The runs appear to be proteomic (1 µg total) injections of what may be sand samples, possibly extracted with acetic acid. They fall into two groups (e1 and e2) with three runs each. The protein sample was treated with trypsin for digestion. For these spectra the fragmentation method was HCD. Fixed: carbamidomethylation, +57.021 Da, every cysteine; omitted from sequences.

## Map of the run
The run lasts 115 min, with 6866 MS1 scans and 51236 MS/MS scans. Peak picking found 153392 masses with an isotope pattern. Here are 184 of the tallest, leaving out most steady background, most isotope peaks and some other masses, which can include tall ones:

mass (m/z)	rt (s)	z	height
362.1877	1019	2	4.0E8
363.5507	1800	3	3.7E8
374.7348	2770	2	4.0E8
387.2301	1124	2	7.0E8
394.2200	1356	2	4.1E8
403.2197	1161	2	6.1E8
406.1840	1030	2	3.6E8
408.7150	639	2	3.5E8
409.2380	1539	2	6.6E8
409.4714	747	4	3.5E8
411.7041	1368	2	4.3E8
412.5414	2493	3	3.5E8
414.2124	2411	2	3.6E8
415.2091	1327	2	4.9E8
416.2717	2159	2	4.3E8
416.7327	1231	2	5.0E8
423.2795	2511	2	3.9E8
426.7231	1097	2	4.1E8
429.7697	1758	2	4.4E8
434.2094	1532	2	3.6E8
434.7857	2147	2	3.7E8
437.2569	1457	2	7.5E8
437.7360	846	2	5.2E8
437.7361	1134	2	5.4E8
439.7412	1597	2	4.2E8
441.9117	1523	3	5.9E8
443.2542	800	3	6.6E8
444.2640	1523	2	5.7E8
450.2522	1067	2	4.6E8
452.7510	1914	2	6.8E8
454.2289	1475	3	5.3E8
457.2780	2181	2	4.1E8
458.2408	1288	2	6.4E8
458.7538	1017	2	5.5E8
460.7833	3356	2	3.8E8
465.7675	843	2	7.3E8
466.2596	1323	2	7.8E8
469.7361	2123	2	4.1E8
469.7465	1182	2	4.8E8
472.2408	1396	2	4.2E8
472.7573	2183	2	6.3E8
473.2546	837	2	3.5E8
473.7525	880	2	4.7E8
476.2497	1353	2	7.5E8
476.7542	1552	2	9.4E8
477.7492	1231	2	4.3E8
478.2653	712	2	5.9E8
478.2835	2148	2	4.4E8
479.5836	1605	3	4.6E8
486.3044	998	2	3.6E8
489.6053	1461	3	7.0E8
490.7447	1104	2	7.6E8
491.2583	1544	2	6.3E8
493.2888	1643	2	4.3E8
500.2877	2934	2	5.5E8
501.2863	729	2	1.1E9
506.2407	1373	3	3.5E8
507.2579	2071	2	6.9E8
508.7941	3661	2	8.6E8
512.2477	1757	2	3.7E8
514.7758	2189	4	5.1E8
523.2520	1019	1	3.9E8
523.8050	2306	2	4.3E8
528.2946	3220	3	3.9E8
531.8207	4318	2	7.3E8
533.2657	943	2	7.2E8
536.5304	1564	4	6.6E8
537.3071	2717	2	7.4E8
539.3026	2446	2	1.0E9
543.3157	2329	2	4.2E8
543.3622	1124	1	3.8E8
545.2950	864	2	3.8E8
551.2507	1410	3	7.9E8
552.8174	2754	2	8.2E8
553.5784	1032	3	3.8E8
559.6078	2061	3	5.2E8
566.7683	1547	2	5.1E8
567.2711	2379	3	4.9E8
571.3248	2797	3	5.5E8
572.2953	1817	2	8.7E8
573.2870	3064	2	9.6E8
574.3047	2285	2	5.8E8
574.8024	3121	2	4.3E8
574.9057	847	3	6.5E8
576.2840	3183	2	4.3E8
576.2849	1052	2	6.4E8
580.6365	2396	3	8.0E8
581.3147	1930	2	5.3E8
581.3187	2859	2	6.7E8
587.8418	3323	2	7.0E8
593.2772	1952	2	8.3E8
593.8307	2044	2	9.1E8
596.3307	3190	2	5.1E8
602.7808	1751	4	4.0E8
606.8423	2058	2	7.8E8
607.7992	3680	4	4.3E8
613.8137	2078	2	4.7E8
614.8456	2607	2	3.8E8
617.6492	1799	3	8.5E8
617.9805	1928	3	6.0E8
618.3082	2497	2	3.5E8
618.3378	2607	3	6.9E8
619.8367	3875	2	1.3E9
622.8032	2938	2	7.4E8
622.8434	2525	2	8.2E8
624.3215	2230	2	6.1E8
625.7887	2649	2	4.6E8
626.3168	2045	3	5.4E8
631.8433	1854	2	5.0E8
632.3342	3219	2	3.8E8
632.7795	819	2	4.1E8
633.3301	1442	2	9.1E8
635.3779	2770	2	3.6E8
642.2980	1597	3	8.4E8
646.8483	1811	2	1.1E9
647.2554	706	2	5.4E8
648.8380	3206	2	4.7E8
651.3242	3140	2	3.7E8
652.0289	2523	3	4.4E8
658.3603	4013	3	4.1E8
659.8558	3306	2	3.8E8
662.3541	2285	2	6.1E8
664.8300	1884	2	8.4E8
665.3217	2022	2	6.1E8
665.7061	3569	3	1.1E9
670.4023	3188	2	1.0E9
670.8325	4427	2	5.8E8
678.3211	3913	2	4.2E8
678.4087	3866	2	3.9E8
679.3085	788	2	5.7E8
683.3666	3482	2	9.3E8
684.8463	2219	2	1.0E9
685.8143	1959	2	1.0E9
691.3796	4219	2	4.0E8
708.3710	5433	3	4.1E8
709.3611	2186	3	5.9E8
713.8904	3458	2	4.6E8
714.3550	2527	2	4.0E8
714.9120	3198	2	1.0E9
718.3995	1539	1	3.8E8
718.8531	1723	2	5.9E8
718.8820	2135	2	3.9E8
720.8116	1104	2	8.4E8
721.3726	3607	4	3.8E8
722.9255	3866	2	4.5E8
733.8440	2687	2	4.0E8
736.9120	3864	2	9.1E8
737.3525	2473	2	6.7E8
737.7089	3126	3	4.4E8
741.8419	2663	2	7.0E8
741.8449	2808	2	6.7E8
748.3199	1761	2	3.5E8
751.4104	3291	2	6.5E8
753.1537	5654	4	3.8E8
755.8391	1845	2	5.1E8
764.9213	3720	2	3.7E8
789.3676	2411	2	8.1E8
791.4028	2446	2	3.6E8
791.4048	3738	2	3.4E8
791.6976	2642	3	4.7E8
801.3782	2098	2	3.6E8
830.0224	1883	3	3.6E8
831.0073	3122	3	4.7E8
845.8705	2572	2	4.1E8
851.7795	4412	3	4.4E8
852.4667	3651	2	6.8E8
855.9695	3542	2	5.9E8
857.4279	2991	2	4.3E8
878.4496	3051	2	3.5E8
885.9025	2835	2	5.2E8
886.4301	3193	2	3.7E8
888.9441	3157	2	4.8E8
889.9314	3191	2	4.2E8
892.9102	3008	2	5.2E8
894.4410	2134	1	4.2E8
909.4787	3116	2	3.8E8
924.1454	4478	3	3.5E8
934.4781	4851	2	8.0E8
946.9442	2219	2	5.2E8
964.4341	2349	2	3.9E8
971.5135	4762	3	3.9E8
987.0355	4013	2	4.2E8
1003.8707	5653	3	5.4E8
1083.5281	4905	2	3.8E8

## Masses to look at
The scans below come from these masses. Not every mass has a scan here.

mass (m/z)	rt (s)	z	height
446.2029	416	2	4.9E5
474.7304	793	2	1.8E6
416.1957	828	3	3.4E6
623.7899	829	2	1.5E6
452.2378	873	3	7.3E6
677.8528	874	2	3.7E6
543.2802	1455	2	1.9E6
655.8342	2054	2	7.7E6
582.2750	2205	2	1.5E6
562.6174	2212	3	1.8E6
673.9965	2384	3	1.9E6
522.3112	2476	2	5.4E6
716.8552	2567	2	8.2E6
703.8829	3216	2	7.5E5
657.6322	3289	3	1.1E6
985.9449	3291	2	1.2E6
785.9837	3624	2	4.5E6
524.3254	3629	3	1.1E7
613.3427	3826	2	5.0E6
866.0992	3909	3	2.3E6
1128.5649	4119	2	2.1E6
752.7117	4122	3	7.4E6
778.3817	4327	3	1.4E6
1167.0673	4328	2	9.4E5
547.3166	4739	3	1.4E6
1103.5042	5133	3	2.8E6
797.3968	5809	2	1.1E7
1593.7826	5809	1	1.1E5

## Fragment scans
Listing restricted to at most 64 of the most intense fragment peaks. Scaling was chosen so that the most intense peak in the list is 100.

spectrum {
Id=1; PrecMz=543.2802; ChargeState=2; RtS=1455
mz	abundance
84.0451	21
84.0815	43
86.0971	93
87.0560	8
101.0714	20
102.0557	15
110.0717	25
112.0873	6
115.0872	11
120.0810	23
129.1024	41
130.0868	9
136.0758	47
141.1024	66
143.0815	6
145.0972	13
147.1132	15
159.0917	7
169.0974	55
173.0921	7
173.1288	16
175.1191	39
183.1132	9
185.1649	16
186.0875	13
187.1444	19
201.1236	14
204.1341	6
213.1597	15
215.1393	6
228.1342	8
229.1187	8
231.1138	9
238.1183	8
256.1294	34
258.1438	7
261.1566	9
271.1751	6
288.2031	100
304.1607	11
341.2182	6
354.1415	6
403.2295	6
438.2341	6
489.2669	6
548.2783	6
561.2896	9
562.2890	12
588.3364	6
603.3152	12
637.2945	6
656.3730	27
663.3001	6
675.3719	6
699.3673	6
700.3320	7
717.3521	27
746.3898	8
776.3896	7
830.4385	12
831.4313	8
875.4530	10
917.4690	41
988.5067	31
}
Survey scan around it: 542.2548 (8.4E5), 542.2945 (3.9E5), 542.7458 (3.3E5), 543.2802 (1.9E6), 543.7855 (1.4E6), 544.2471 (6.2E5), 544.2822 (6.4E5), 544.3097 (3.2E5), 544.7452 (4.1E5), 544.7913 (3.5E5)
Fragment annotation: y1 at 175.1191; y2 at 288.2031; y3 at 403.2295; y5 at 603.3152; y6 at 717.3521; y7 at 830.4385; y8 at 917.4690; y9 at 988.5067; b2 at 169.0974; b3 at 256.1294; y2-NH3 at 271.1751; y6-NH3 at 700.3320; b3-H2O at 238.1183; a2 at 141.1024; a3 at 228.1342; int(SL-CO) at 173.1288; int(SL-H2O) at 183.1132; int(NA) at 186.0875; int(SL) at 201.1236; int(DI) at 229.1187; immonium E-H2O at 84.0451; immonium L/I at 86.0971; immonium N at 87.0560; immonium E at 102.0557; immonium R-NH3 at 112.0873
Suggested sequence: PASLNAEDIR (90%)

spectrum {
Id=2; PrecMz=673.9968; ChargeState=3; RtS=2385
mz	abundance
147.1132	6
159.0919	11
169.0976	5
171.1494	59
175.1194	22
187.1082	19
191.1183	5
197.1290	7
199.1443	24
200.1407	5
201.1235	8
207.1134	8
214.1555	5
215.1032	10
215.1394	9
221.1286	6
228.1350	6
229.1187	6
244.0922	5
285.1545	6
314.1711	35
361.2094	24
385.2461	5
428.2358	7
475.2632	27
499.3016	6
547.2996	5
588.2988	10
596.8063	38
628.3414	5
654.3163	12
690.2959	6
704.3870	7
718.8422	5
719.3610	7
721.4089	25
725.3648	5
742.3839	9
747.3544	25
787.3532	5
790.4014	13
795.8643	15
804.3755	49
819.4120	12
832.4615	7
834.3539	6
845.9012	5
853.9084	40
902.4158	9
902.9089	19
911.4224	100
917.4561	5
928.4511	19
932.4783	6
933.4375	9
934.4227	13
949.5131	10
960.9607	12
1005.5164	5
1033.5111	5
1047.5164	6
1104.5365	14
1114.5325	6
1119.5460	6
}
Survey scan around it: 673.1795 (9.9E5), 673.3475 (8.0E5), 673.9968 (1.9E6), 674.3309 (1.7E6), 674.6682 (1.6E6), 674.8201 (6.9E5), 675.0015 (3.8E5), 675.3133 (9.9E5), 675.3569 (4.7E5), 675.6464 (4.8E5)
Fragment annotation: y1 at 175.1194; y5 at 721.4089; y5²⁺ at 361.2094; y7 at 949.5131; y7²⁺ at 475.2632; y9²⁺ at 596.8063; y10²⁺ at 654.3163; y11²⁺ at 718.8422; y12²⁺ at 747.3544; y13²⁺ at 804.3755; y14²⁺ at 853.9084; y15²⁺ at 911.4224; y16²⁺ at 960.9607; b2 at 199.1443; b3 at 314.1711; y3-NH3 at 428.2358; y5-NH3 at 704.3870; y6-NH3 at 819.4120; y8-NH3 at 1047.5164; y9-NH3²⁺ at 588.2988; y13-NH3²⁺ at 795.8643; y15-H2O²⁺ at 902.4158; y15-NH3²⁺ at 902.9089; a2 at 171.1494; int(VD-CO) at 187.1082; int(LN-CO) at 200.1407; int(DI-CO) at 201.1235; int(VD) at 215.1032; int(LN) at 228.1350; int(DI) at 229.1187; int(DQ) at 244.0922; int(YLNR) at 547.2996
Suggested sequence: VVDVNGEDQDIDYLNRR (99%)

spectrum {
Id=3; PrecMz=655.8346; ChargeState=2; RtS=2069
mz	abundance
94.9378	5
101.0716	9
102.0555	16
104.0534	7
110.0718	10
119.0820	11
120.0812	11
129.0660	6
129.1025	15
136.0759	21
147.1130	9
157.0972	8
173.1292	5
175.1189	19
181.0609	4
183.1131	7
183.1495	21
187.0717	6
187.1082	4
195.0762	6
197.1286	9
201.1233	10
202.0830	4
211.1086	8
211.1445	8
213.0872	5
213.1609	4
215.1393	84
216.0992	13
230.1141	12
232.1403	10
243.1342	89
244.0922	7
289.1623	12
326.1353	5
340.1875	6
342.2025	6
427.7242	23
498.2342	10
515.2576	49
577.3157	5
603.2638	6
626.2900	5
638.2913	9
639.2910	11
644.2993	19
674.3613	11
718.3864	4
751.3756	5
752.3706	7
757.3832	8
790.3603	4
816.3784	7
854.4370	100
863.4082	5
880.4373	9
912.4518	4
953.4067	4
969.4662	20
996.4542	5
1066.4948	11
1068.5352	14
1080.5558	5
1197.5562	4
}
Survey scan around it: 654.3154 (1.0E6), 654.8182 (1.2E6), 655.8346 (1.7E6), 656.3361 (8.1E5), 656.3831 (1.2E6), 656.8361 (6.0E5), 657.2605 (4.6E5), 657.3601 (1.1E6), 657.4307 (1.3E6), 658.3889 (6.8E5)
Fragment annotation: y1 at 175.1189; y2 at 289.1623; y4 at 515.2576; y5 at 644.2993; y6 at 757.3832; y7 at 854.4370; y7²⁺ at 427.7242; y8 at 969.4662; y9 at 1068.5352; b2 at 243.1342; b3 at 342.2025; y4-NH3 at 498.2342; y5-H2O at 626.2900; a2 at 215.1393; int(PI-CO) at 183.1495; int(PI) at 211.1445; int(DP) at 213.0872; int(EN-CO) at 216.0992; int(EN) at 244.0922; int(PIE) at 340.1875; immonium E at 102.0555
Suggested sequence: LEVDPIEPENR (99%)

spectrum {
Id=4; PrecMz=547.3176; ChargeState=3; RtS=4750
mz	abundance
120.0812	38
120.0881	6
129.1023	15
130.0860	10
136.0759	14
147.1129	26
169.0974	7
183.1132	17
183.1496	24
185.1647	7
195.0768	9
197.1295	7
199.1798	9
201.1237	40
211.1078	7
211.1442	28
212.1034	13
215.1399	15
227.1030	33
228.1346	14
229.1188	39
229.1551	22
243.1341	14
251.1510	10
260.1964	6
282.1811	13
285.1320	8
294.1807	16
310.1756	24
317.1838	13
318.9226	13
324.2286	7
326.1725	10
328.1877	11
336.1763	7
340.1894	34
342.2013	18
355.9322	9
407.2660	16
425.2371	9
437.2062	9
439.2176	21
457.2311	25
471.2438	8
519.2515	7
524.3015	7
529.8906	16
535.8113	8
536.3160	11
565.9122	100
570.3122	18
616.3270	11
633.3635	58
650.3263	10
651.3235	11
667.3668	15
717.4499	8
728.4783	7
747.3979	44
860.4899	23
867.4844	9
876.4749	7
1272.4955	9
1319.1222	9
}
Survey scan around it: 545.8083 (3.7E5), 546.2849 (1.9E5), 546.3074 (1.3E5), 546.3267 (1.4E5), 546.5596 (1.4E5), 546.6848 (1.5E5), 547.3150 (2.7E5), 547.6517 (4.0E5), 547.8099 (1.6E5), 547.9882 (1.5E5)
Fragment annotation: y1 at 147.1129; y2 at 294.1807; y3 at 407.2660; y4 at 536.3160; y5 at 633.3635; y5²⁺ at 317.1838; y6 at 747.3979; y7 at 860.4899; y9²⁺ at 535.8113; b2 at 229.1188; b3 at 328.1877; b4 at 457.2311; b5 at 570.3122; b6 at 667.3668; y1-H2O at 129.1023; y1-NH3 at 130.0860; y5-NH3 at 616.3270; b2-H2O at 211.1078; b3-H2O at 310.1756; b4-H2O at 439.2176; a2 at 201.1237; int(LP-CO) at 183.1496; int(LP) at 211.1442; int(NP) at 212.1034; int(EL-CO) at 215.1399; int(PE) at 227.1030; int(IN) at 228.1346; int(EL) at 243.1341; int(LPL) at 324.2286; int(ELP) at 340.1894; int(VEL) at 342.2013; immonium F at 120.0812
Suggested sequence: EVVELPLINPELFK (99%)

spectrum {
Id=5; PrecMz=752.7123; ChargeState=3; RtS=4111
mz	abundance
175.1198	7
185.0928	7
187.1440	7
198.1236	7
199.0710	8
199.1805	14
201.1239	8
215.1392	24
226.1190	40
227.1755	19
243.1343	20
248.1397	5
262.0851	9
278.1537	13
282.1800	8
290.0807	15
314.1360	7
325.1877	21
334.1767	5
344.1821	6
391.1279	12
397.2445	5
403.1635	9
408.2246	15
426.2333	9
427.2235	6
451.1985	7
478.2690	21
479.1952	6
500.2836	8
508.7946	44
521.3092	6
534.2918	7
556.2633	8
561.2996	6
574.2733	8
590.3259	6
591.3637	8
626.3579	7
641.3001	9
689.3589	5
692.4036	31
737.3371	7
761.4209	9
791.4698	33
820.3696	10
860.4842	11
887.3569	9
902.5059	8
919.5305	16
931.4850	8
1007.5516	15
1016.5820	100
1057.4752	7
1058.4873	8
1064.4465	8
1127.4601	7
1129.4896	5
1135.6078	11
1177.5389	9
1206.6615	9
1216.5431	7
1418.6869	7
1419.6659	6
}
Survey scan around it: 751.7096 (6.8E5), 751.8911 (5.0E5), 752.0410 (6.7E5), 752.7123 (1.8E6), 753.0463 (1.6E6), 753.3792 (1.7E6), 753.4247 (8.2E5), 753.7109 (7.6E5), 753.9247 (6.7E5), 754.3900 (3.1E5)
Fragment annotation: y2 at 278.1537; y4 at 478.2690; y6 at 692.4036; y7 at 791.4698; y8 at 919.5305; y9 at 1016.5820; y9²⁺ at 508.7946; b2 at 243.1343; b3 at 344.1821; b5 at 574.2733; b6 at 737.3371; b9 at 1127.4601; y8-NH3 at 902.5059; y9-NH3²⁺ at 500.2836; b4-H2O at 427.2235; b5-H2O at 556.2633; b7-H2O at 820.3696; a2 at 215.1392; int(PQ-CO) at 198.1236; int(VT) at 201.1239; int(PQ) at 226.1190; int(TC) at 262.0851; int(CE) at 290.0807; int(PQV) at 325.1877; int(TCE) at 391.1279; int(CEL) at 403.1635; int(PQVT) at 426.2333
Suggested sequence: LETTEYTCELPQVTISLMK (99%)
Apparently also in the isolation window: VSIAQFVQVAASSAK/2 at m/z 753.42, with y6 at 534.2918; y8 at 761.4209; y9 at 860.4842; y10 at 1007.5516; y11 at 1135.6078

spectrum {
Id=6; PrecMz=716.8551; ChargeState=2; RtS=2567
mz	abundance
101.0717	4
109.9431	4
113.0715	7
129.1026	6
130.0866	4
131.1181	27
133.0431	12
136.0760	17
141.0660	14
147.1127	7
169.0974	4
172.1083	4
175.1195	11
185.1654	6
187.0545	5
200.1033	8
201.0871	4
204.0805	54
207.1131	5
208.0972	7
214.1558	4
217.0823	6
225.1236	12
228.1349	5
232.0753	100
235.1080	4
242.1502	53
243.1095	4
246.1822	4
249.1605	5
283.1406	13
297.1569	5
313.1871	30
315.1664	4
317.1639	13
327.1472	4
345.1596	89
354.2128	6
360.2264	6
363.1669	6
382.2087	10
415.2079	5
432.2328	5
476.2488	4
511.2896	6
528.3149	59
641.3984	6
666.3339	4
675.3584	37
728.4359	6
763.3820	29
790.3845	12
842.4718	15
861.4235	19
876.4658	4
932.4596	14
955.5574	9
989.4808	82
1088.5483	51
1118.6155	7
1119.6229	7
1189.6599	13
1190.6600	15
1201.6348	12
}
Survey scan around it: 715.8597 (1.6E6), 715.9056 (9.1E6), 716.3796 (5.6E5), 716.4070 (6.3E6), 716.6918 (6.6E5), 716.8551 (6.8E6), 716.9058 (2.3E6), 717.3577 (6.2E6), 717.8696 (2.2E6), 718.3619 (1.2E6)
Fragment annotation: y1 at 175.1195; y3 at 432.2328; y6 at 675.3584; y7 at 790.3845; y8 at 861.4235; y9 at 932.4596; y10 at 989.4808; y11 at 1088.5483; y12 at 1201.6348; b2 at 232.0753; b3 at 345.1596; y3-NH3 at 415.2079; b3-H2O at 327.1472; a1 at 133.0431; a2 at 204.0805; a3 at 317.1639; int(GAA) at 200.1033; int(VGA) at 228.1349
Suggested sequence: CAIVGAADGSVWAR (99%)

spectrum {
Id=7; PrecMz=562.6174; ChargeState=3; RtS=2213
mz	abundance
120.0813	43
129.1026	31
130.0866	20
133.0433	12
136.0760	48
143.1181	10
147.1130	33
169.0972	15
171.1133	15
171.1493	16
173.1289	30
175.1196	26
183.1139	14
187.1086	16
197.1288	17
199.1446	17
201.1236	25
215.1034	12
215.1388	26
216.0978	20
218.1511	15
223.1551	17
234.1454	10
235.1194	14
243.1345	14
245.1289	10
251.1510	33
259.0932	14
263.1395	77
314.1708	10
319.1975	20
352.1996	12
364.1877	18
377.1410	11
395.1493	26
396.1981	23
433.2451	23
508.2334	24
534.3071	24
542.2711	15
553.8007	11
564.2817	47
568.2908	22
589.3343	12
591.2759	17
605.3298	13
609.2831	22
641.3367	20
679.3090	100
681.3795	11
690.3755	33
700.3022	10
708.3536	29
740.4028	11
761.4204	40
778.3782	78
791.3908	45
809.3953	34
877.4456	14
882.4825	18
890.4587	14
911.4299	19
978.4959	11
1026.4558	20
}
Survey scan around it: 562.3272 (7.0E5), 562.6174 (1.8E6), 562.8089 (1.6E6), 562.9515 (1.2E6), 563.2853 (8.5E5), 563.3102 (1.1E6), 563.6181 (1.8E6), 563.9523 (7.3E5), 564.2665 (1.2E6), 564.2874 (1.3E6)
Fragment annotation: y1 at 147.1130; y2 at 218.1511; y3 at 319.1975; y4 at 433.2451; y5 at 564.2817; y6 at 679.3090; y7 at 778.3782; y8 at 877.4456; y9 at 978.4959; b3 at 395.1493; b4 at 508.2334; b5 at 609.2831; b6 at 708.3536; b7 at 809.3953; y1-H2O at 129.1026; y1-NH3 at 130.0866; y2-NH3 at 201.1236; b3-H2O at 377.1410; b5-H2O at 591.2759; b7-H2O at 791.3908; b7-H2O²⁺ at 396.1981; b8-H2O at 890.4587; a1 at 133.0433; int(VV-CO) at 171.1493; int(VD-CO) at 187.1086; int(IT-H2O) at 197.1288; int(VV) at 199.1446; int(VD) at 215.1034; int(IT) at 215.1388; int(NT) at 216.0978; int(HI-CO) at 223.1551; int(PH) at 235.1194; int(HI) at 251.1510; int(VVD) at 314.1708; int(HIT) at 352.1996
Suggested sequence: CPHITVTVVDMNTAK (99%)

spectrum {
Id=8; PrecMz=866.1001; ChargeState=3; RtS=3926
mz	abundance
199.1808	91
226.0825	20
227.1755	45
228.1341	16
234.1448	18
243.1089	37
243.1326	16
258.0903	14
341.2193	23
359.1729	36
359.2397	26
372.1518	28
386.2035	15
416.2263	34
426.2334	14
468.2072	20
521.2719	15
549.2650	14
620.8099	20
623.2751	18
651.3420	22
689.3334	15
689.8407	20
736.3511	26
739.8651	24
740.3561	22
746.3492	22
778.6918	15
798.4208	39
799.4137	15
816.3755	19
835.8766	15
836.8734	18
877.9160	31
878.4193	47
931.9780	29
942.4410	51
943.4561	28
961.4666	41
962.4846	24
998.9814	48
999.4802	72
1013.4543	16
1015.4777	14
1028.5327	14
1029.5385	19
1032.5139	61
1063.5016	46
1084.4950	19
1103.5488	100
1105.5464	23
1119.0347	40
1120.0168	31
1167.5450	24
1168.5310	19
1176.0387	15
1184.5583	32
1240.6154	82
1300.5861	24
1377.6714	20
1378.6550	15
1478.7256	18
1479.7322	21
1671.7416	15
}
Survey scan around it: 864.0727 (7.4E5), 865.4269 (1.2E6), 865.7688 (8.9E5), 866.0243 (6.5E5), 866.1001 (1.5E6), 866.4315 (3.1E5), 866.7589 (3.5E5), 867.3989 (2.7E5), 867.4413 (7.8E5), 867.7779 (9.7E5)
Fragment annotation: no ion series assigned
Suggested sequence: none found
Seems to contain ions of: LLNQELEFETHHAAYFYEAIR/3 at m/z 865.43, with b2 at 227.1755; b3 at 341.2193; y3 at 359.2397; y5 at 651.3420; y8 at 1032.5139; y9 at 1103.5488; y10 at 1240.6154; y11 at 1377.6714; y12 at 1478.7256

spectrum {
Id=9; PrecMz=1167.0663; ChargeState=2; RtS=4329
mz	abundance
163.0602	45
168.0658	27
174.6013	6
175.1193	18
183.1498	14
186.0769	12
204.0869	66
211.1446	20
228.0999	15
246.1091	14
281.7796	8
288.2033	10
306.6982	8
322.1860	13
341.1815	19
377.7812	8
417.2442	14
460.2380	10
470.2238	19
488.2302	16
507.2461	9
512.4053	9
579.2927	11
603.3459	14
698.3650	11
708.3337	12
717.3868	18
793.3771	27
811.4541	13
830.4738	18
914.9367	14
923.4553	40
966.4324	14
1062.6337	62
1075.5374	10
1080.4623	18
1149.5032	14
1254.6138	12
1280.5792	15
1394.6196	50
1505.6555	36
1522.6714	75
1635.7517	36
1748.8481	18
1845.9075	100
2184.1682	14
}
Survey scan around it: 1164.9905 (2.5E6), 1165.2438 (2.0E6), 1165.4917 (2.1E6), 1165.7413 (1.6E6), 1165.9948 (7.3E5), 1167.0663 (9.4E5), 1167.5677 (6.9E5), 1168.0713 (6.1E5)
Fragment annotation: y1 at 175.1193; y2 at 322.1860; y4 at 579.2927; y5 at 708.3337; y7 at 966.4324; y8 at 1080.4623; y10 at 1280.5792; y11 at 1394.6196; y12 at 1522.6714; y13 at 1635.7517; y14 at 1748.8481; y15 at 1845.9075; y15²⁺ at 923.4553; b3 at 246.1091; b5 at 488.2302; b7 at 698.3650; b8 at 811.4541; y9-H2O at 1149.5032; y12-NH3 at 1505.6555; y15-NH3²⁺ at 914.9367; b3-H2O at 228.0999; b4-H2O at 341.1815; b5-H2O at 470.2238; a5 at 460.2380; int(PL-CO) at 183.1498; int(PL) at 211.1446
Suggested sequence: TGSLEPLIQNLSNEEEQEFR (99%)

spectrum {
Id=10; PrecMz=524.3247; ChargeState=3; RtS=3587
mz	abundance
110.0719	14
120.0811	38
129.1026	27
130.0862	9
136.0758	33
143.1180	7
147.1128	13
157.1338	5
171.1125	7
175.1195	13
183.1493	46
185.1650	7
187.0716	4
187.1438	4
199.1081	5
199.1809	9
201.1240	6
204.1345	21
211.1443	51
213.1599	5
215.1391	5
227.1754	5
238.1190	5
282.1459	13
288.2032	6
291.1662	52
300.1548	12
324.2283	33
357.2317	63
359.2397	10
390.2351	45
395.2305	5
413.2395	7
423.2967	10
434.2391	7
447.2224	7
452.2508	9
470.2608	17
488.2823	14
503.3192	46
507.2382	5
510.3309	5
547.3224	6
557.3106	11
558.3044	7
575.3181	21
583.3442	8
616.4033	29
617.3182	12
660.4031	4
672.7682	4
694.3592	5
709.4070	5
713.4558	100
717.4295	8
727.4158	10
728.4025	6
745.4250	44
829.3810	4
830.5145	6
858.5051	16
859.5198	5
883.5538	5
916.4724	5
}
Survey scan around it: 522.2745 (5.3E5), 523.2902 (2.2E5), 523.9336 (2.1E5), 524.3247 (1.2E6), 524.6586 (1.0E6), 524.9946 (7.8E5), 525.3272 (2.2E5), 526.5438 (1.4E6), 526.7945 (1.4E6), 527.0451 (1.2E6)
Fragment annotation: y1 at 147.1128; y2 at 204.1345; y3 at 291.1662; y4 at 390.2351; y5 at 503.3192; y6 at 616.4033; y7 at 713.4558; y7²⁺ at 357.2317; y9 at 883.5538; b5 at 575.3181; b7 at 745.4250; b8 at 858.5051; y1-H2O at 129.1026; y1-NH3 at 130.0862; b5-H2O at 557.3106; b7-H2O at 727.4158; b7-NH3 at 728.4025; a5 at 547.3224; a7 at 717.4295; a8 at 830.5145; int(LG-CO) at 143.1180; int(LG) at 171.1125; int(LP-CO) at 183.1493; int(IV-CO) at 185.1650; int(TL-CO) at 187.1438; int(PT) at 199.1081; int(LI-CO) at 199.1809; int(LP) at 211.1443; int(IV) at 213.1599; int(TL) at 215.1391; int(LI) at 227.1754; int(PTT-H2O) at 282.1459; int(PTT) at 300.1548; int(LPL) at 324.2283; int(PTTL) at 413.2395; int(PLIV) at 423.2967; int(FPTT) at 447.2224; int(PTTLG) at 470.2608; int(PLIVS) at 510.3309; int(PTTLGL) at 583.3442; immonium F at 120.0811
Suggested sequence: KFPTTLGLPLIVSGK (99%)

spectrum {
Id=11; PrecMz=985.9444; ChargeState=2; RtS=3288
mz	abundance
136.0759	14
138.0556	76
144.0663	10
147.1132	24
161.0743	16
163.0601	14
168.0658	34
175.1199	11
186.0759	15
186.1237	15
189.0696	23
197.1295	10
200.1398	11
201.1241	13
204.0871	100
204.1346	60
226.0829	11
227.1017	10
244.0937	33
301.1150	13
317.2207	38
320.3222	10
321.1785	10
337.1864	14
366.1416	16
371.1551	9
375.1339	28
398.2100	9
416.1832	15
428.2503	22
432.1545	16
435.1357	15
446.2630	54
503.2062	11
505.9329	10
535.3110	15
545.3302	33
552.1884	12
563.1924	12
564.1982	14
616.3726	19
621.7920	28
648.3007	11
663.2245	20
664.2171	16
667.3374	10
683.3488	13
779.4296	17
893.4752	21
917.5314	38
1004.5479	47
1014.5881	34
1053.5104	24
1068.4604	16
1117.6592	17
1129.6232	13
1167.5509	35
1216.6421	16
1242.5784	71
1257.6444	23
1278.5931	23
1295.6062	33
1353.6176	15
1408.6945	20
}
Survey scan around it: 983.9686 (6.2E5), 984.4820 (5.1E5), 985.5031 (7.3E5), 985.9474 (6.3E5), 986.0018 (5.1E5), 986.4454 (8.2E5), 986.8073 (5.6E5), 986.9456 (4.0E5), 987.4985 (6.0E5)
Fragment annotation: y1 at 147.1132; y2 at 204.1346; y3 at 317.2207; y4 at 446.2630; y5 at 545.3302; y6 at 616.3726; y7 at 779.4296; y8 at 893.4752; y9 at 1053.5104; y10 at 1167.5509; y11 at 1295.6062; y11²⁺ at 648.3007; y12 at 1408.6945; b2 at 189.0696; b4 at 435.1357; b5 at 563.1924; y2-H2O at 186.1237; y4-H2O at 428.2503; y11-NH3 at 1278.5931; a2 at 161.0743; int(MDQ) at 375.1339; int(NCNY) at 552.1884; immonium Y at 136.0759
Suggested sequence: GMMDQIQNCNYAVELGK (99%)

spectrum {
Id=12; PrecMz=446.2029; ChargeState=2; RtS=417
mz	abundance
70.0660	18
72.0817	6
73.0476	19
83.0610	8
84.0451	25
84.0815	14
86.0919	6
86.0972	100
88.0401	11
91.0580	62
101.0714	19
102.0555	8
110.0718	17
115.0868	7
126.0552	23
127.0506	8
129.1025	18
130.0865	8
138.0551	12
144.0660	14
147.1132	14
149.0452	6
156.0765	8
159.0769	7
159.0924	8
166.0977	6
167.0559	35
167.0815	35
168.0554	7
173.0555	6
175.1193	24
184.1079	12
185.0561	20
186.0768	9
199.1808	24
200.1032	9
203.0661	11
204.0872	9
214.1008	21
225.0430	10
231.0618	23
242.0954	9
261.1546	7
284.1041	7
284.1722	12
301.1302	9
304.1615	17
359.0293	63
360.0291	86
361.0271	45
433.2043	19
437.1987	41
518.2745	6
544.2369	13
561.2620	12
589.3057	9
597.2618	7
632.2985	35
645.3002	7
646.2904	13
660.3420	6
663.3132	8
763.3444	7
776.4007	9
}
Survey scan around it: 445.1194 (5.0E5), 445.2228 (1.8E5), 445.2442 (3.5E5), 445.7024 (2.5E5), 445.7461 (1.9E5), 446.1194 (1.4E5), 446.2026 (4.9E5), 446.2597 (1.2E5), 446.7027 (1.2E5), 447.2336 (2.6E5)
Fragment annotation: y1 at 175.1193; y2 at 304.1615; y3 at 433.2043; y4 at 561.2620; y5 at 632.2985; y6 at 763.3444; y4-NH3 at 544.2369; b2-H2O at 242.0954; a1 at 101.0714; prec-H2O²⁺ at 437.1987; immonium E-H2O at 84.0451; immonium E at 102.0555
Suggested sequence: QMAQEER (99%)

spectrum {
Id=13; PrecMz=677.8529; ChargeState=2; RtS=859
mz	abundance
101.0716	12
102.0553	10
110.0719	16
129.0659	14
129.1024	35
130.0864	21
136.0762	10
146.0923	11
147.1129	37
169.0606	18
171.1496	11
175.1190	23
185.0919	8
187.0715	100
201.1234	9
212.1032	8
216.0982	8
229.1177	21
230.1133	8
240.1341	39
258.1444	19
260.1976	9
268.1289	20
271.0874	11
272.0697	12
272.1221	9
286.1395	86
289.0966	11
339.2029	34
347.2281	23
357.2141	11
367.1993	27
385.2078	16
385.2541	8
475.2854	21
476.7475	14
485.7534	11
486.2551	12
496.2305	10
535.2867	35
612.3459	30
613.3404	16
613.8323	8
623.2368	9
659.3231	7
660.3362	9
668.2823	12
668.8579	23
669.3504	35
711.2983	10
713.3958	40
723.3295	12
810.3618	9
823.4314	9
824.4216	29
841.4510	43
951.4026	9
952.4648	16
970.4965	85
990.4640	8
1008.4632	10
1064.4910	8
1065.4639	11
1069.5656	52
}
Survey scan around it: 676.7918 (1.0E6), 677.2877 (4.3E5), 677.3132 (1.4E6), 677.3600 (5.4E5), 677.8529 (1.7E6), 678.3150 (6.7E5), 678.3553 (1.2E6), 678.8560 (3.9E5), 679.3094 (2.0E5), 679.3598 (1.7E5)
Fragment annotation: y1 at 147.1129; y2 at 260.1976; y3 at 347.2281; y4 at 475.2854; y5 at 612.3459; y6 at 713.3958; y7 at 841.4510; y8 at 970.4965; y8²⁺ at 485.7534; y9 at 1069.5656; y9²⁺ at 535.2867; b2 at 187.0715; b3 at 286.1395; b4 at 385.2078; b9 at 1008.4632; y1-H2O at 129.1024; y1-NH3 at 130.0864; y7-NH3 at 824.4216; y8-H2O²⁺ at 476.7475; b2-H2O at 169.0606; b3-H2O at 268.1289; b4-H2O at 367.1993; b9-H2O at 990.4640; a1 at 102.0553; a3 at 258.1444; a4 at 357.2141; int(SL) at 201.1234; int(QT-H2O) at 212.1032; int(QS) at 216.0982; int(VE) at 229.1177; int(QT) at 230.1133; immonium Q at 101.0716; immonium H at 110.0719; y8²⁺+i at 486.2551
Suggested sequence: EGVVEQTHQSLK (99%)

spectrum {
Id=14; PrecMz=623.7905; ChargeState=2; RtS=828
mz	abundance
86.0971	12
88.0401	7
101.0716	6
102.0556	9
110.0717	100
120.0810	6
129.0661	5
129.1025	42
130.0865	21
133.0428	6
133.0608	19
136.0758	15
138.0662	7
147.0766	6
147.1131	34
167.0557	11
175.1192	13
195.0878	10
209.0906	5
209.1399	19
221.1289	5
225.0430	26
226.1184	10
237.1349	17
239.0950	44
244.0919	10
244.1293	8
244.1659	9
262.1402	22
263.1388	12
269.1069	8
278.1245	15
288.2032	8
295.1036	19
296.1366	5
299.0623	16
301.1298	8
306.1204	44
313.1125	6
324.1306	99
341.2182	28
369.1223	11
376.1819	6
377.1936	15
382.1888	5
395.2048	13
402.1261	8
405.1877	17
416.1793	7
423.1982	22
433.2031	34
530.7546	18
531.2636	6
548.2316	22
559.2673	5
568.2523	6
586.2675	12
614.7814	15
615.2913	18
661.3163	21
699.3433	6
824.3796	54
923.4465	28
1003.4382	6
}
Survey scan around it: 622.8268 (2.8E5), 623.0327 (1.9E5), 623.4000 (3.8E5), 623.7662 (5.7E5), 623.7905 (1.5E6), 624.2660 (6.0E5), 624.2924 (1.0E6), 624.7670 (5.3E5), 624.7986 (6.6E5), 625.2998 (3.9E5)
Fragment annotation: y1 at 147.1131; y2 at 262.1402; y3 at 376.1819; y4 at 433.2031; y5 at 548.2316; y6 at 661.3163; y7 at 824.3796; y8 at 923.4465; y9²⁺ at 530.7546; y10²⁺ at 559.2673; b3 at 324.1306; b4 at 423.1982; b5 at 586.2675; b6 at 699.3433; y1-H2O at 129.1025; y1-NH3 at 130.0865; y2-H2O at 244.1293; y4-NH3 at 416.1793; b3-H2O at 306.1204; b4-H2O at 405.1877; b5-H2O at 568.2523; a1 at 102.0556; a3 at 296.1366; a4 at 395.2048; prec-H2O²⁺ at 614.7814; int(GH) at 195.0878; int(HV-CO) at 209.1399; int(HV) at 237.1349; int(VY) at 263.1388; int(DGND) at 402.1261; immonium L/I at 86.0971; immonium D at 88.0401; immonium H at 110.0717; immonium Y at 136.0758
Suggested sequence: EGHVYLDGNDK (99%)

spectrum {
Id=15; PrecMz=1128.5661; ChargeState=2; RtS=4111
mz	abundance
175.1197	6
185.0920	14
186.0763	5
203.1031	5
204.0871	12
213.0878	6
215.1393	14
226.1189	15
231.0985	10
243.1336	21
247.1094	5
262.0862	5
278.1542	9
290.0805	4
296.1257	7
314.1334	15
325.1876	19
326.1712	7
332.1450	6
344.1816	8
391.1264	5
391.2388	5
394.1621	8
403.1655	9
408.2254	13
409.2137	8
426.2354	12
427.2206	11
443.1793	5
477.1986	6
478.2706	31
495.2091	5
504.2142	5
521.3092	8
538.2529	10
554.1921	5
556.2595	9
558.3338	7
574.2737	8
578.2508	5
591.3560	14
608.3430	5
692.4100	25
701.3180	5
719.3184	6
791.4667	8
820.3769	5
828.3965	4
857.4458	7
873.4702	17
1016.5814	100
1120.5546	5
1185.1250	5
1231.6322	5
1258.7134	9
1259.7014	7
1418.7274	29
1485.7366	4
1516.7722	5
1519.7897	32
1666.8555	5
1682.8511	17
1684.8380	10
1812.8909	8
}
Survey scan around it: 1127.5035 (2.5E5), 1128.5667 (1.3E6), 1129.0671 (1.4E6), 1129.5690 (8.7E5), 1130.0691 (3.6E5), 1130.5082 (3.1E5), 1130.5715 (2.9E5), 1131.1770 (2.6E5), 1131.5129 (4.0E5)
The same neutral mass as scan 5, in a different charge state and at about the same time. Shared peaks include that scan's b2, b3, b5, y2, y4, y6, y7 and y9.
Fragment annotation: y2 at 278.1542; y3 at 391.2388; y4 at 478.2706; y5 at 591.3560; y6 at 692.4100; y7 at 791.4667; y9 at 1016.5814; y11 at 1258.7134; y12 at 1418.7274; y13 at 1519.7897; y14 at 1682.8511; b2 at 243.1336; b3 at 344.1816; b5 at 574.2737; b3-H2O at 326.1712; b4-H2O at 427.2206; b5-H2O at 556.2595; b6-H2O at 719.3184; b7-H2O at 820.3769; a2 at 215.1393; int(TT-H2O) at 185.0920; int(TT) at 203.1031; int(ET-H2O) at 213.0878; int(PQ) at 226.1189; int(ET) at 231.0985; int(TC) at 262.0862; int(CE) at 290.0805; int(ETT-H2O) at 314.1334; int(PQV) at 325.1876; int(ETT) at 332.1450; int(TCE) at 391.1264; int(TEY) at 394.1621; int(CEL) at 403.1655; int(PQVT) at 426.2354; int(TTEY) at 495.2091; int(TCEL) at 504.2142; int(EYTC) at 554.1921
Suggested sequence: LETTEYTCELPQVTISLMK (99%)

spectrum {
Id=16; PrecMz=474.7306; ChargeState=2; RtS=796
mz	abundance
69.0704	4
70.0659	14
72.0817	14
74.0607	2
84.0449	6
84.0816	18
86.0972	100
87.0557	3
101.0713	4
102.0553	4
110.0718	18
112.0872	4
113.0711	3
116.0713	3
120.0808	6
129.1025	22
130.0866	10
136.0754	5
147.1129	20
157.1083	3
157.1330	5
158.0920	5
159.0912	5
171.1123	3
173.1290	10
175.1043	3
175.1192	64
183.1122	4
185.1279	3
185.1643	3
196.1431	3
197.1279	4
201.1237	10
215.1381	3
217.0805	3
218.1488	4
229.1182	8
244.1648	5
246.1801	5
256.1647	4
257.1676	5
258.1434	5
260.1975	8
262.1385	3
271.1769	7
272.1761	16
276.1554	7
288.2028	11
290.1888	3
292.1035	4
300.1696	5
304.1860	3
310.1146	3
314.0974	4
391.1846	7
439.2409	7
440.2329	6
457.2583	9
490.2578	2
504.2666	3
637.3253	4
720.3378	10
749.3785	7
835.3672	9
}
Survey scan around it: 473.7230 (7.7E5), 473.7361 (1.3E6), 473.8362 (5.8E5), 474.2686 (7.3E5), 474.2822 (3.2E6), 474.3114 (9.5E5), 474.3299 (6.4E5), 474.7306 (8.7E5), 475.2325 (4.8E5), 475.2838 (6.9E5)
Fragment annotation: y1 at 147.1129; y2 at 276.1554; y3 at 391.1846; y4 at 504.2666; y6 at 720.3378; y7 at 835.3672; b2 at 229.1182; y1-H2O at 129.1025; y1-NH3 at 130.0866; y2-H2O at 258.1434; a2 at 201.1237; immonium E-H2O at 84.0449; immonium K-NH3 at 84.0816; immonium L/I at 86.0972; immonium E at 102.0553
Suggested sequence: IDSEIDEK (99%)

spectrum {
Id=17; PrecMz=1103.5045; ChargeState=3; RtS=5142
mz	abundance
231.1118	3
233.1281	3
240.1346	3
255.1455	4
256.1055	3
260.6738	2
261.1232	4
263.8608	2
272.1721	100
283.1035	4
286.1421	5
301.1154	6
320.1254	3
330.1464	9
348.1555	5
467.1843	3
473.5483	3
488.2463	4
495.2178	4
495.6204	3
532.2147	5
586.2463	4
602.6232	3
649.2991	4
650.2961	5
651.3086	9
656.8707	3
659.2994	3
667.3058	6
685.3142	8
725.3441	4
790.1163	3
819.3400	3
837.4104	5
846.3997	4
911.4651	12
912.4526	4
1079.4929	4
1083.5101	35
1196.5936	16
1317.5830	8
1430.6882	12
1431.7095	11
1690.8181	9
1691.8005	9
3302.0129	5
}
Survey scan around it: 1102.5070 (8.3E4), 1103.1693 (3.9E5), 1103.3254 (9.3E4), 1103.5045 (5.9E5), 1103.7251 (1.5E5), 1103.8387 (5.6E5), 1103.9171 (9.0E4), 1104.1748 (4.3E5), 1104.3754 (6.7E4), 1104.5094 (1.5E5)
Fragment annotation: y2 at 272.1721; y4 at 488.2463; y5 at 651.3086; y7 at 911.4651; y9 at 1083.5101; y10 at 1196.5936; y12 at 1430.6882; y14 at 1690.8181; b3 at 301.1154; b6 at 586.2463; b7 at 685.3142; y2-NH3 at 255.1455; b3-H2O at 283.1035; b5-H2O at 467.1843; b7-H2O at 667.3058; b9-H2O at 837.4104; int(PY-CO) at 233.1281; int(PY) at 261.1232; int(PST) at 286.1421; int(GDF) at 320.1254; int(PYS-H2O) at 330.1464; int(PYS) at 348.1555
Suggested sequence: EGNPSTVGLSCNSAENPYSFIGDFLYTDPR at M+1 (85%)

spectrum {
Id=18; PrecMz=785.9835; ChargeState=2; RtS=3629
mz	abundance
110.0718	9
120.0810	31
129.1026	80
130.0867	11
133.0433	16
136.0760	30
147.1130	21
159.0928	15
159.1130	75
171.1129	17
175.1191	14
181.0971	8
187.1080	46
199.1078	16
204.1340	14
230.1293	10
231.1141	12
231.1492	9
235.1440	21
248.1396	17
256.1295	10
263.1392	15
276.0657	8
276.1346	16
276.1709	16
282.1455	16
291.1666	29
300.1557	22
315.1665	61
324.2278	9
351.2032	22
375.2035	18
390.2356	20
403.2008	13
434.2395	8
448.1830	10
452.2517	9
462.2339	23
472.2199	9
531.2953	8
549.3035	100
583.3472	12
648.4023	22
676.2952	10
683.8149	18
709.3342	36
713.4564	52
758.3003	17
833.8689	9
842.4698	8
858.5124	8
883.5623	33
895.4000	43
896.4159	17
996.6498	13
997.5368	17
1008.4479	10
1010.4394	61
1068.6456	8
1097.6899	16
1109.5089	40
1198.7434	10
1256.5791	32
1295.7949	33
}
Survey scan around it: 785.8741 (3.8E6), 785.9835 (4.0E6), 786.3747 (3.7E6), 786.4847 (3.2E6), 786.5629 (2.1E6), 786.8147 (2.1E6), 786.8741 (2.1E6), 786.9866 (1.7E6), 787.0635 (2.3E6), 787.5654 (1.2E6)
Same neutral mass as scan 10, in a different charge state. The peaks in common include that scan's b8, y1, y2, y3, y4, y7 and y9.
Fragment annotation: y1 at 147.1130; y2 at 204.1340; y3 at 291.1666; y4 at 390.2356; y7 at 713.4564; y9 at 883.5623; y10 at 996.6498; y11 at 1097.6899; y12 at 1198.7434; y13 at 1295.7949; y13²⁺ at 648.4023; b2 at 276.1709; b8 at 858.5124; b10 at 1068.6456; y1-H2O at 129.1026; y1-NH3 at 130.0867; y2-NH3 at 187.1080; int(PTT-H2O) at 282.1455; int(PTT) at 300.1557; int(LPL) at 324.2278; int(PTTLGL) at 583.3472; immonium F at 120.0810
Suggested sequence: KFPTTLGLPLIVSGK (99%)
Apparently also in the isolation window: SVQFVDWCPTGFK/2 at m/z 785.87, with b3 at 315.1665; y3 at 351.2032; y4 at 452.2517; b4 at 462.2339; y5 at 549.3035; y6 at 709.3342; y8 at 1010.4394; y9 at 1109.5089; y10 at 1256.5791

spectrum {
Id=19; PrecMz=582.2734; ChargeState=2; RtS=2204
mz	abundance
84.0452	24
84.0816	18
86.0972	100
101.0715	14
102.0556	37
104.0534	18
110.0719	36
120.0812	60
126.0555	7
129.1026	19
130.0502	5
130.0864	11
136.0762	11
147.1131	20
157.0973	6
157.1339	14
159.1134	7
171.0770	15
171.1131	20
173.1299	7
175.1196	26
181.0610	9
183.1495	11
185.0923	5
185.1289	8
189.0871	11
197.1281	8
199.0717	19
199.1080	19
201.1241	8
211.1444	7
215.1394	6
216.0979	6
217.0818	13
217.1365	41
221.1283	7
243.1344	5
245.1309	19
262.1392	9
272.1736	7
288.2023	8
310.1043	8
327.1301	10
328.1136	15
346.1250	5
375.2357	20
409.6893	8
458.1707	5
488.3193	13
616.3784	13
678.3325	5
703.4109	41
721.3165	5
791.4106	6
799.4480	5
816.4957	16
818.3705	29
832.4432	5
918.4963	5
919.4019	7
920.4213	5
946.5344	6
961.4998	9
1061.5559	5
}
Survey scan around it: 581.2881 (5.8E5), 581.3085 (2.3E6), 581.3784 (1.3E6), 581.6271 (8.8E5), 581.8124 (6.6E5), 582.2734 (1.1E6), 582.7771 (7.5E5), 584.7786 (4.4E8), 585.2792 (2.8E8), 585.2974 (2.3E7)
Fragment annotation: y1 at 147.1131; y2 at 262.1392; y6 at 721.3165; y7 at 818.3705; y7²⁺ at 409.6893; b2 at 245.1309; y1-H2O at 129.1026; y1-NH3 at 130.0864; a2 at 217.1365; int(PND) at 327.1301; int(PNDM) at 458.1707; immonium K-NH3 at 84.0816; immonium M at 104.0534; immonium F at 120.0812
Suggested sequence: FPTPNDMVDK (99%)

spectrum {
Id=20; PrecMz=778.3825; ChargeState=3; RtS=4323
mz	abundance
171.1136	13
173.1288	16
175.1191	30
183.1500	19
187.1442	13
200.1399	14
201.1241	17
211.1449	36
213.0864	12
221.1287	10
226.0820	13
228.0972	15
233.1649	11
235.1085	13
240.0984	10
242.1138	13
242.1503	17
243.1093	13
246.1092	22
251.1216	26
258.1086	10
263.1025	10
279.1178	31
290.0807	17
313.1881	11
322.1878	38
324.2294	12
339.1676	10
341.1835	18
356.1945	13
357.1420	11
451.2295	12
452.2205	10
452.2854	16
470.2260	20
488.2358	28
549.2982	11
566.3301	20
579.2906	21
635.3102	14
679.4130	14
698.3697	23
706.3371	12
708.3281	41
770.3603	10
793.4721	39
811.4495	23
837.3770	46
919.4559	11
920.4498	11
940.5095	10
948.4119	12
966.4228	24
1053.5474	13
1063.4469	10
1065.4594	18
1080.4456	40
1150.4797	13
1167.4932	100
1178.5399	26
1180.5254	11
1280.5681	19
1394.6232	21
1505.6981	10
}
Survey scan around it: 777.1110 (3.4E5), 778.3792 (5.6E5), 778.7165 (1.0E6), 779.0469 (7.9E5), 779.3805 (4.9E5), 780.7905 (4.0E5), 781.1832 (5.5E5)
Same neutral mass as scan 9, in a different charge state and at about the same time. Shared peaks include that scan's y1, y2, y4, y5, y7, y8, y10 and y11.
Fragment annotation: y1 at 175.1191; y2 at 322.1878; y3 at 451.2295; y4 at 579.2906; y5 at 708.3281; y6 at 837.3770; y7 at 966.4228; y8 at 1080.4456; y9 at 1167.4932; y10 at 1280.5681; y11 at 1394.6232; b3 at 246.1092; b5 at 488.2358; b7 at 698.3697; b8 at 811.4495; b10 at 1053.5474; y7-H2O at 948.4119; y8-NH3 at 1063.4469; y9-NH3 at 1150.4797; b3-H2O at 228.0972; b4-H2O at 341.1835; b5-H2O at 470.2260; int(SL-CO) at 173.1288; int(PL-CO) at 183.1500; int(SL) at 201.1241; int(PL) at 211.1449; int(EQ-H2O) at 240.0984; int(IQ) at 242.1503; int(QN) at 243.1093; int(EQ) at 258.1086; int(PLI) at 324.2294; int(IQN) at 356.1945; int(PLIQ) at 452.2854; int(PLIQN) at 566.3301; int(PLIQNL) at 679.4130
Suggested sequence: TGSLEPLIQNLSNEEEQEFR (99%)

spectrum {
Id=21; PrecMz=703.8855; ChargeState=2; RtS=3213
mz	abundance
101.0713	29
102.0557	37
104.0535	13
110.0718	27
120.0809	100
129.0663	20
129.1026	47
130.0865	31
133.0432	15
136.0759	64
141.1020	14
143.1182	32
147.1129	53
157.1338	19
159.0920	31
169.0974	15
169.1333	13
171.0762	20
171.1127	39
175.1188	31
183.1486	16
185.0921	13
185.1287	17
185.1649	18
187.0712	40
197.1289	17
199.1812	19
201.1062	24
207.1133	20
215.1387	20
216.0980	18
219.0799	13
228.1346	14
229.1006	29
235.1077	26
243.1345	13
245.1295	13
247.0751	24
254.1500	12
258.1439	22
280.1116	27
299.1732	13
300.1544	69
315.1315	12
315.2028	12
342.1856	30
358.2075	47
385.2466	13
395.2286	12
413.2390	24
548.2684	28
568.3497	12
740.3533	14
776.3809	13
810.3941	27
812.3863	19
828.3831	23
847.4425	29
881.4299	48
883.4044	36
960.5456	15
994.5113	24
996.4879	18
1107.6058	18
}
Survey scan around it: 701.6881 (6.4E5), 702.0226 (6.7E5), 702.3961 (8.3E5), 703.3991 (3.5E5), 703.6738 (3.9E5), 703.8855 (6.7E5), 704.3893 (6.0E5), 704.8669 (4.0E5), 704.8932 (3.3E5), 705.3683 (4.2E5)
Fragment annotation: y1 at 147.1129; y5 at 548.2684; y7 at 810.3941; y8 at 881.4299; y9 at 994.5113; y10 at 1107.6058; b2 at 187.0712; b3 at 300.1544; b4 at 413.2390; y1-H2O at 129.1026; y1-NH3 at 130.0865; y2-NH3 at 258.1439; b4-H2O at 395.2286; a1 at 102.0557; a4 at 385.2466; immonium Q at 101.0713; immonium Y at 136.0759
Suggested sequence: EGLLLAYVGSEQK (90%)

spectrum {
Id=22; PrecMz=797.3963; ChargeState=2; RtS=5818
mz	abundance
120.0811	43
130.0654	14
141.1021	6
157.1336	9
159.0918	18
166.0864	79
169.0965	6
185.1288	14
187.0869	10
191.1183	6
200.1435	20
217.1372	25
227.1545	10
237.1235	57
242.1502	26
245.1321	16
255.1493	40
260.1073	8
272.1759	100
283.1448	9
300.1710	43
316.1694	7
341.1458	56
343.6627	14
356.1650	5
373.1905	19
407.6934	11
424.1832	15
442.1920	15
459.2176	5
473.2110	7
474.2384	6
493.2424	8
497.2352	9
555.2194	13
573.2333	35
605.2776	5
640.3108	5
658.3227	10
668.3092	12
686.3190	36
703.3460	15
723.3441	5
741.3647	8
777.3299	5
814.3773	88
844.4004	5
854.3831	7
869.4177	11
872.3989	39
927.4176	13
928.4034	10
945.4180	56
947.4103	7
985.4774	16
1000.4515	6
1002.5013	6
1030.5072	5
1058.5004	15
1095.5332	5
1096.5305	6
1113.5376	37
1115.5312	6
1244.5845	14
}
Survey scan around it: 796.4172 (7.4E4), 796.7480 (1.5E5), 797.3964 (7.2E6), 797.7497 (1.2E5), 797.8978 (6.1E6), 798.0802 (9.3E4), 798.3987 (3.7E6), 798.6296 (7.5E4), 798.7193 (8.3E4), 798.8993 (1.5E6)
Fragment annotation: y1 at 166.0864; y2 at 237.1235; b2 at 300.1710; b6 at 640.3108; b7 at 741.3647; b8 at 872.3989; b9 at 985.4774; b10 at 1113.5376; b11 at 1244.5845; b7-H2O at 723.3441; b8-H2O at 854.3831; b10-H2O at 1095.5332; a2 at 272.1759; a8 at 844.4004; int(MIA) at 316.1694; int(PAGD) at 341.1458; int(MLQ) at 373.1905; int(PAGDT) at 442.1920; int(TMLQ) at 474.2384; int(PAGDTM) at 573.2333; immonium F at 120.0811; immonium W at 159.0918; b10-H2O+i at 1096.5305
Suggested sequence: WLPAGDTMLQMIAF (99%)

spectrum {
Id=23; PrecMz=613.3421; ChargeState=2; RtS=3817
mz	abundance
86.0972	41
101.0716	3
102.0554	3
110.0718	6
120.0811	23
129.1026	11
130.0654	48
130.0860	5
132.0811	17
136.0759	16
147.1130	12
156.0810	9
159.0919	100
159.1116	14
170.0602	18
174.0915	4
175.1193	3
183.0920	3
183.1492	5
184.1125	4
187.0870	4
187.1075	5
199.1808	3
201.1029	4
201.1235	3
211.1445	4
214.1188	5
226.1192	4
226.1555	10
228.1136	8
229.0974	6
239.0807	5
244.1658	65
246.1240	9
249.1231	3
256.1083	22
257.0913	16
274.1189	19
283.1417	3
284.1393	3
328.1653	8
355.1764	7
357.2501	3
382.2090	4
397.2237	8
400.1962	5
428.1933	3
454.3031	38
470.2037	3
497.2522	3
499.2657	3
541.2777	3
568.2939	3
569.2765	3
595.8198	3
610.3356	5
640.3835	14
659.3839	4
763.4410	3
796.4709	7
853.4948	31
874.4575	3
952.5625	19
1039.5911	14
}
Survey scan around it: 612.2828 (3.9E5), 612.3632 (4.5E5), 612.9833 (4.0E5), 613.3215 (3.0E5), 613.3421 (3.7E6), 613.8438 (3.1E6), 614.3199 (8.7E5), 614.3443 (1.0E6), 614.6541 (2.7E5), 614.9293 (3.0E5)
Fragment annotation: y1 at 147.1130; y2 at 244.1658; y3 at 357.2501; y4 at 454.3031; y5 at 640.3835; y7 at 796.4709; y8 at 853.4948; y9 at 952.5625; y10 at 1039.5911; b2 at 274.1189; y1-H2O at 129.1026; y1-NH3 at 130.0860; y2-H2O at 226.1555; b2-H2O at 256.1083; b3-H2O at 355.1764; b6-H2O at 568.2939; a2 at 246.1240; int(SV-CO) at 159.1116; int(PL-CO) at 183.1492; int(SV) at 187.1075; int(PL) at 211.1445; int(VGG) at 214.1188; int(WP) at 284.1393; int(WPL) at 397.2237; int(GGVW) at 400.1962; immonium L/I at 86.0972; immonium W at 159.0919
Suggested sequence: WSVGGVWPLPK (99%)

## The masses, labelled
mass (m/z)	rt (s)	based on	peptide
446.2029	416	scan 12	QMAQEER
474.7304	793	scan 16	IDSEIDEK
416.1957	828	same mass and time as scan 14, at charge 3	EGHVYLDGNDK
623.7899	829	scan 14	EGHVYLDGNDK
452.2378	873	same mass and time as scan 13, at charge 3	EGVVEQTHQSLK
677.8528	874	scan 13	EGVVEQTHQSLK
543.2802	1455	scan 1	PASLNAEDIR
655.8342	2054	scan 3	LEVDPIEPENR
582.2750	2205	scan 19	FPTPNDMVDK
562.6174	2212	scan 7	CPHITVTVVDMNTAK
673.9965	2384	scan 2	VVDVNGEDQDIDYLNRR
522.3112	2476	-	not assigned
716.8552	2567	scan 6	CAIVGAADGSVWAR
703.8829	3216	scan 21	EGLLLAYVGSEQK
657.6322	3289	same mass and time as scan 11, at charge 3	GMMDQIQNCNYAVELGK
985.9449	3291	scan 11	GMMDQIQNCNYAVELGK
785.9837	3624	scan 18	KFPTTLGLPLIVSGK
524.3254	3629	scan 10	KFPTTLGLPLIVSGK
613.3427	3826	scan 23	WSVGGVWPLPK
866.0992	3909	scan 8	not assigned
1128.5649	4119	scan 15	LETTEYTCELPQVTISLMK
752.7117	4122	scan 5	LETTEYTCELPQVTISLMK
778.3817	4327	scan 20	TGSLEPLIQNLSNEEEQEFR
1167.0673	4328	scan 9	TGSLEPLIQNLSNEEEQEFR
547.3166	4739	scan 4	EVVELPLINPELFK
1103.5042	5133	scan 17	EGNPSTVGLSCNSAENPYSFIGDFLYTDPR at M+1
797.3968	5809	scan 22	WLPAGDTMLQMIAF
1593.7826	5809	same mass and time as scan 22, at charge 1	WLPAGDTMLQMIAF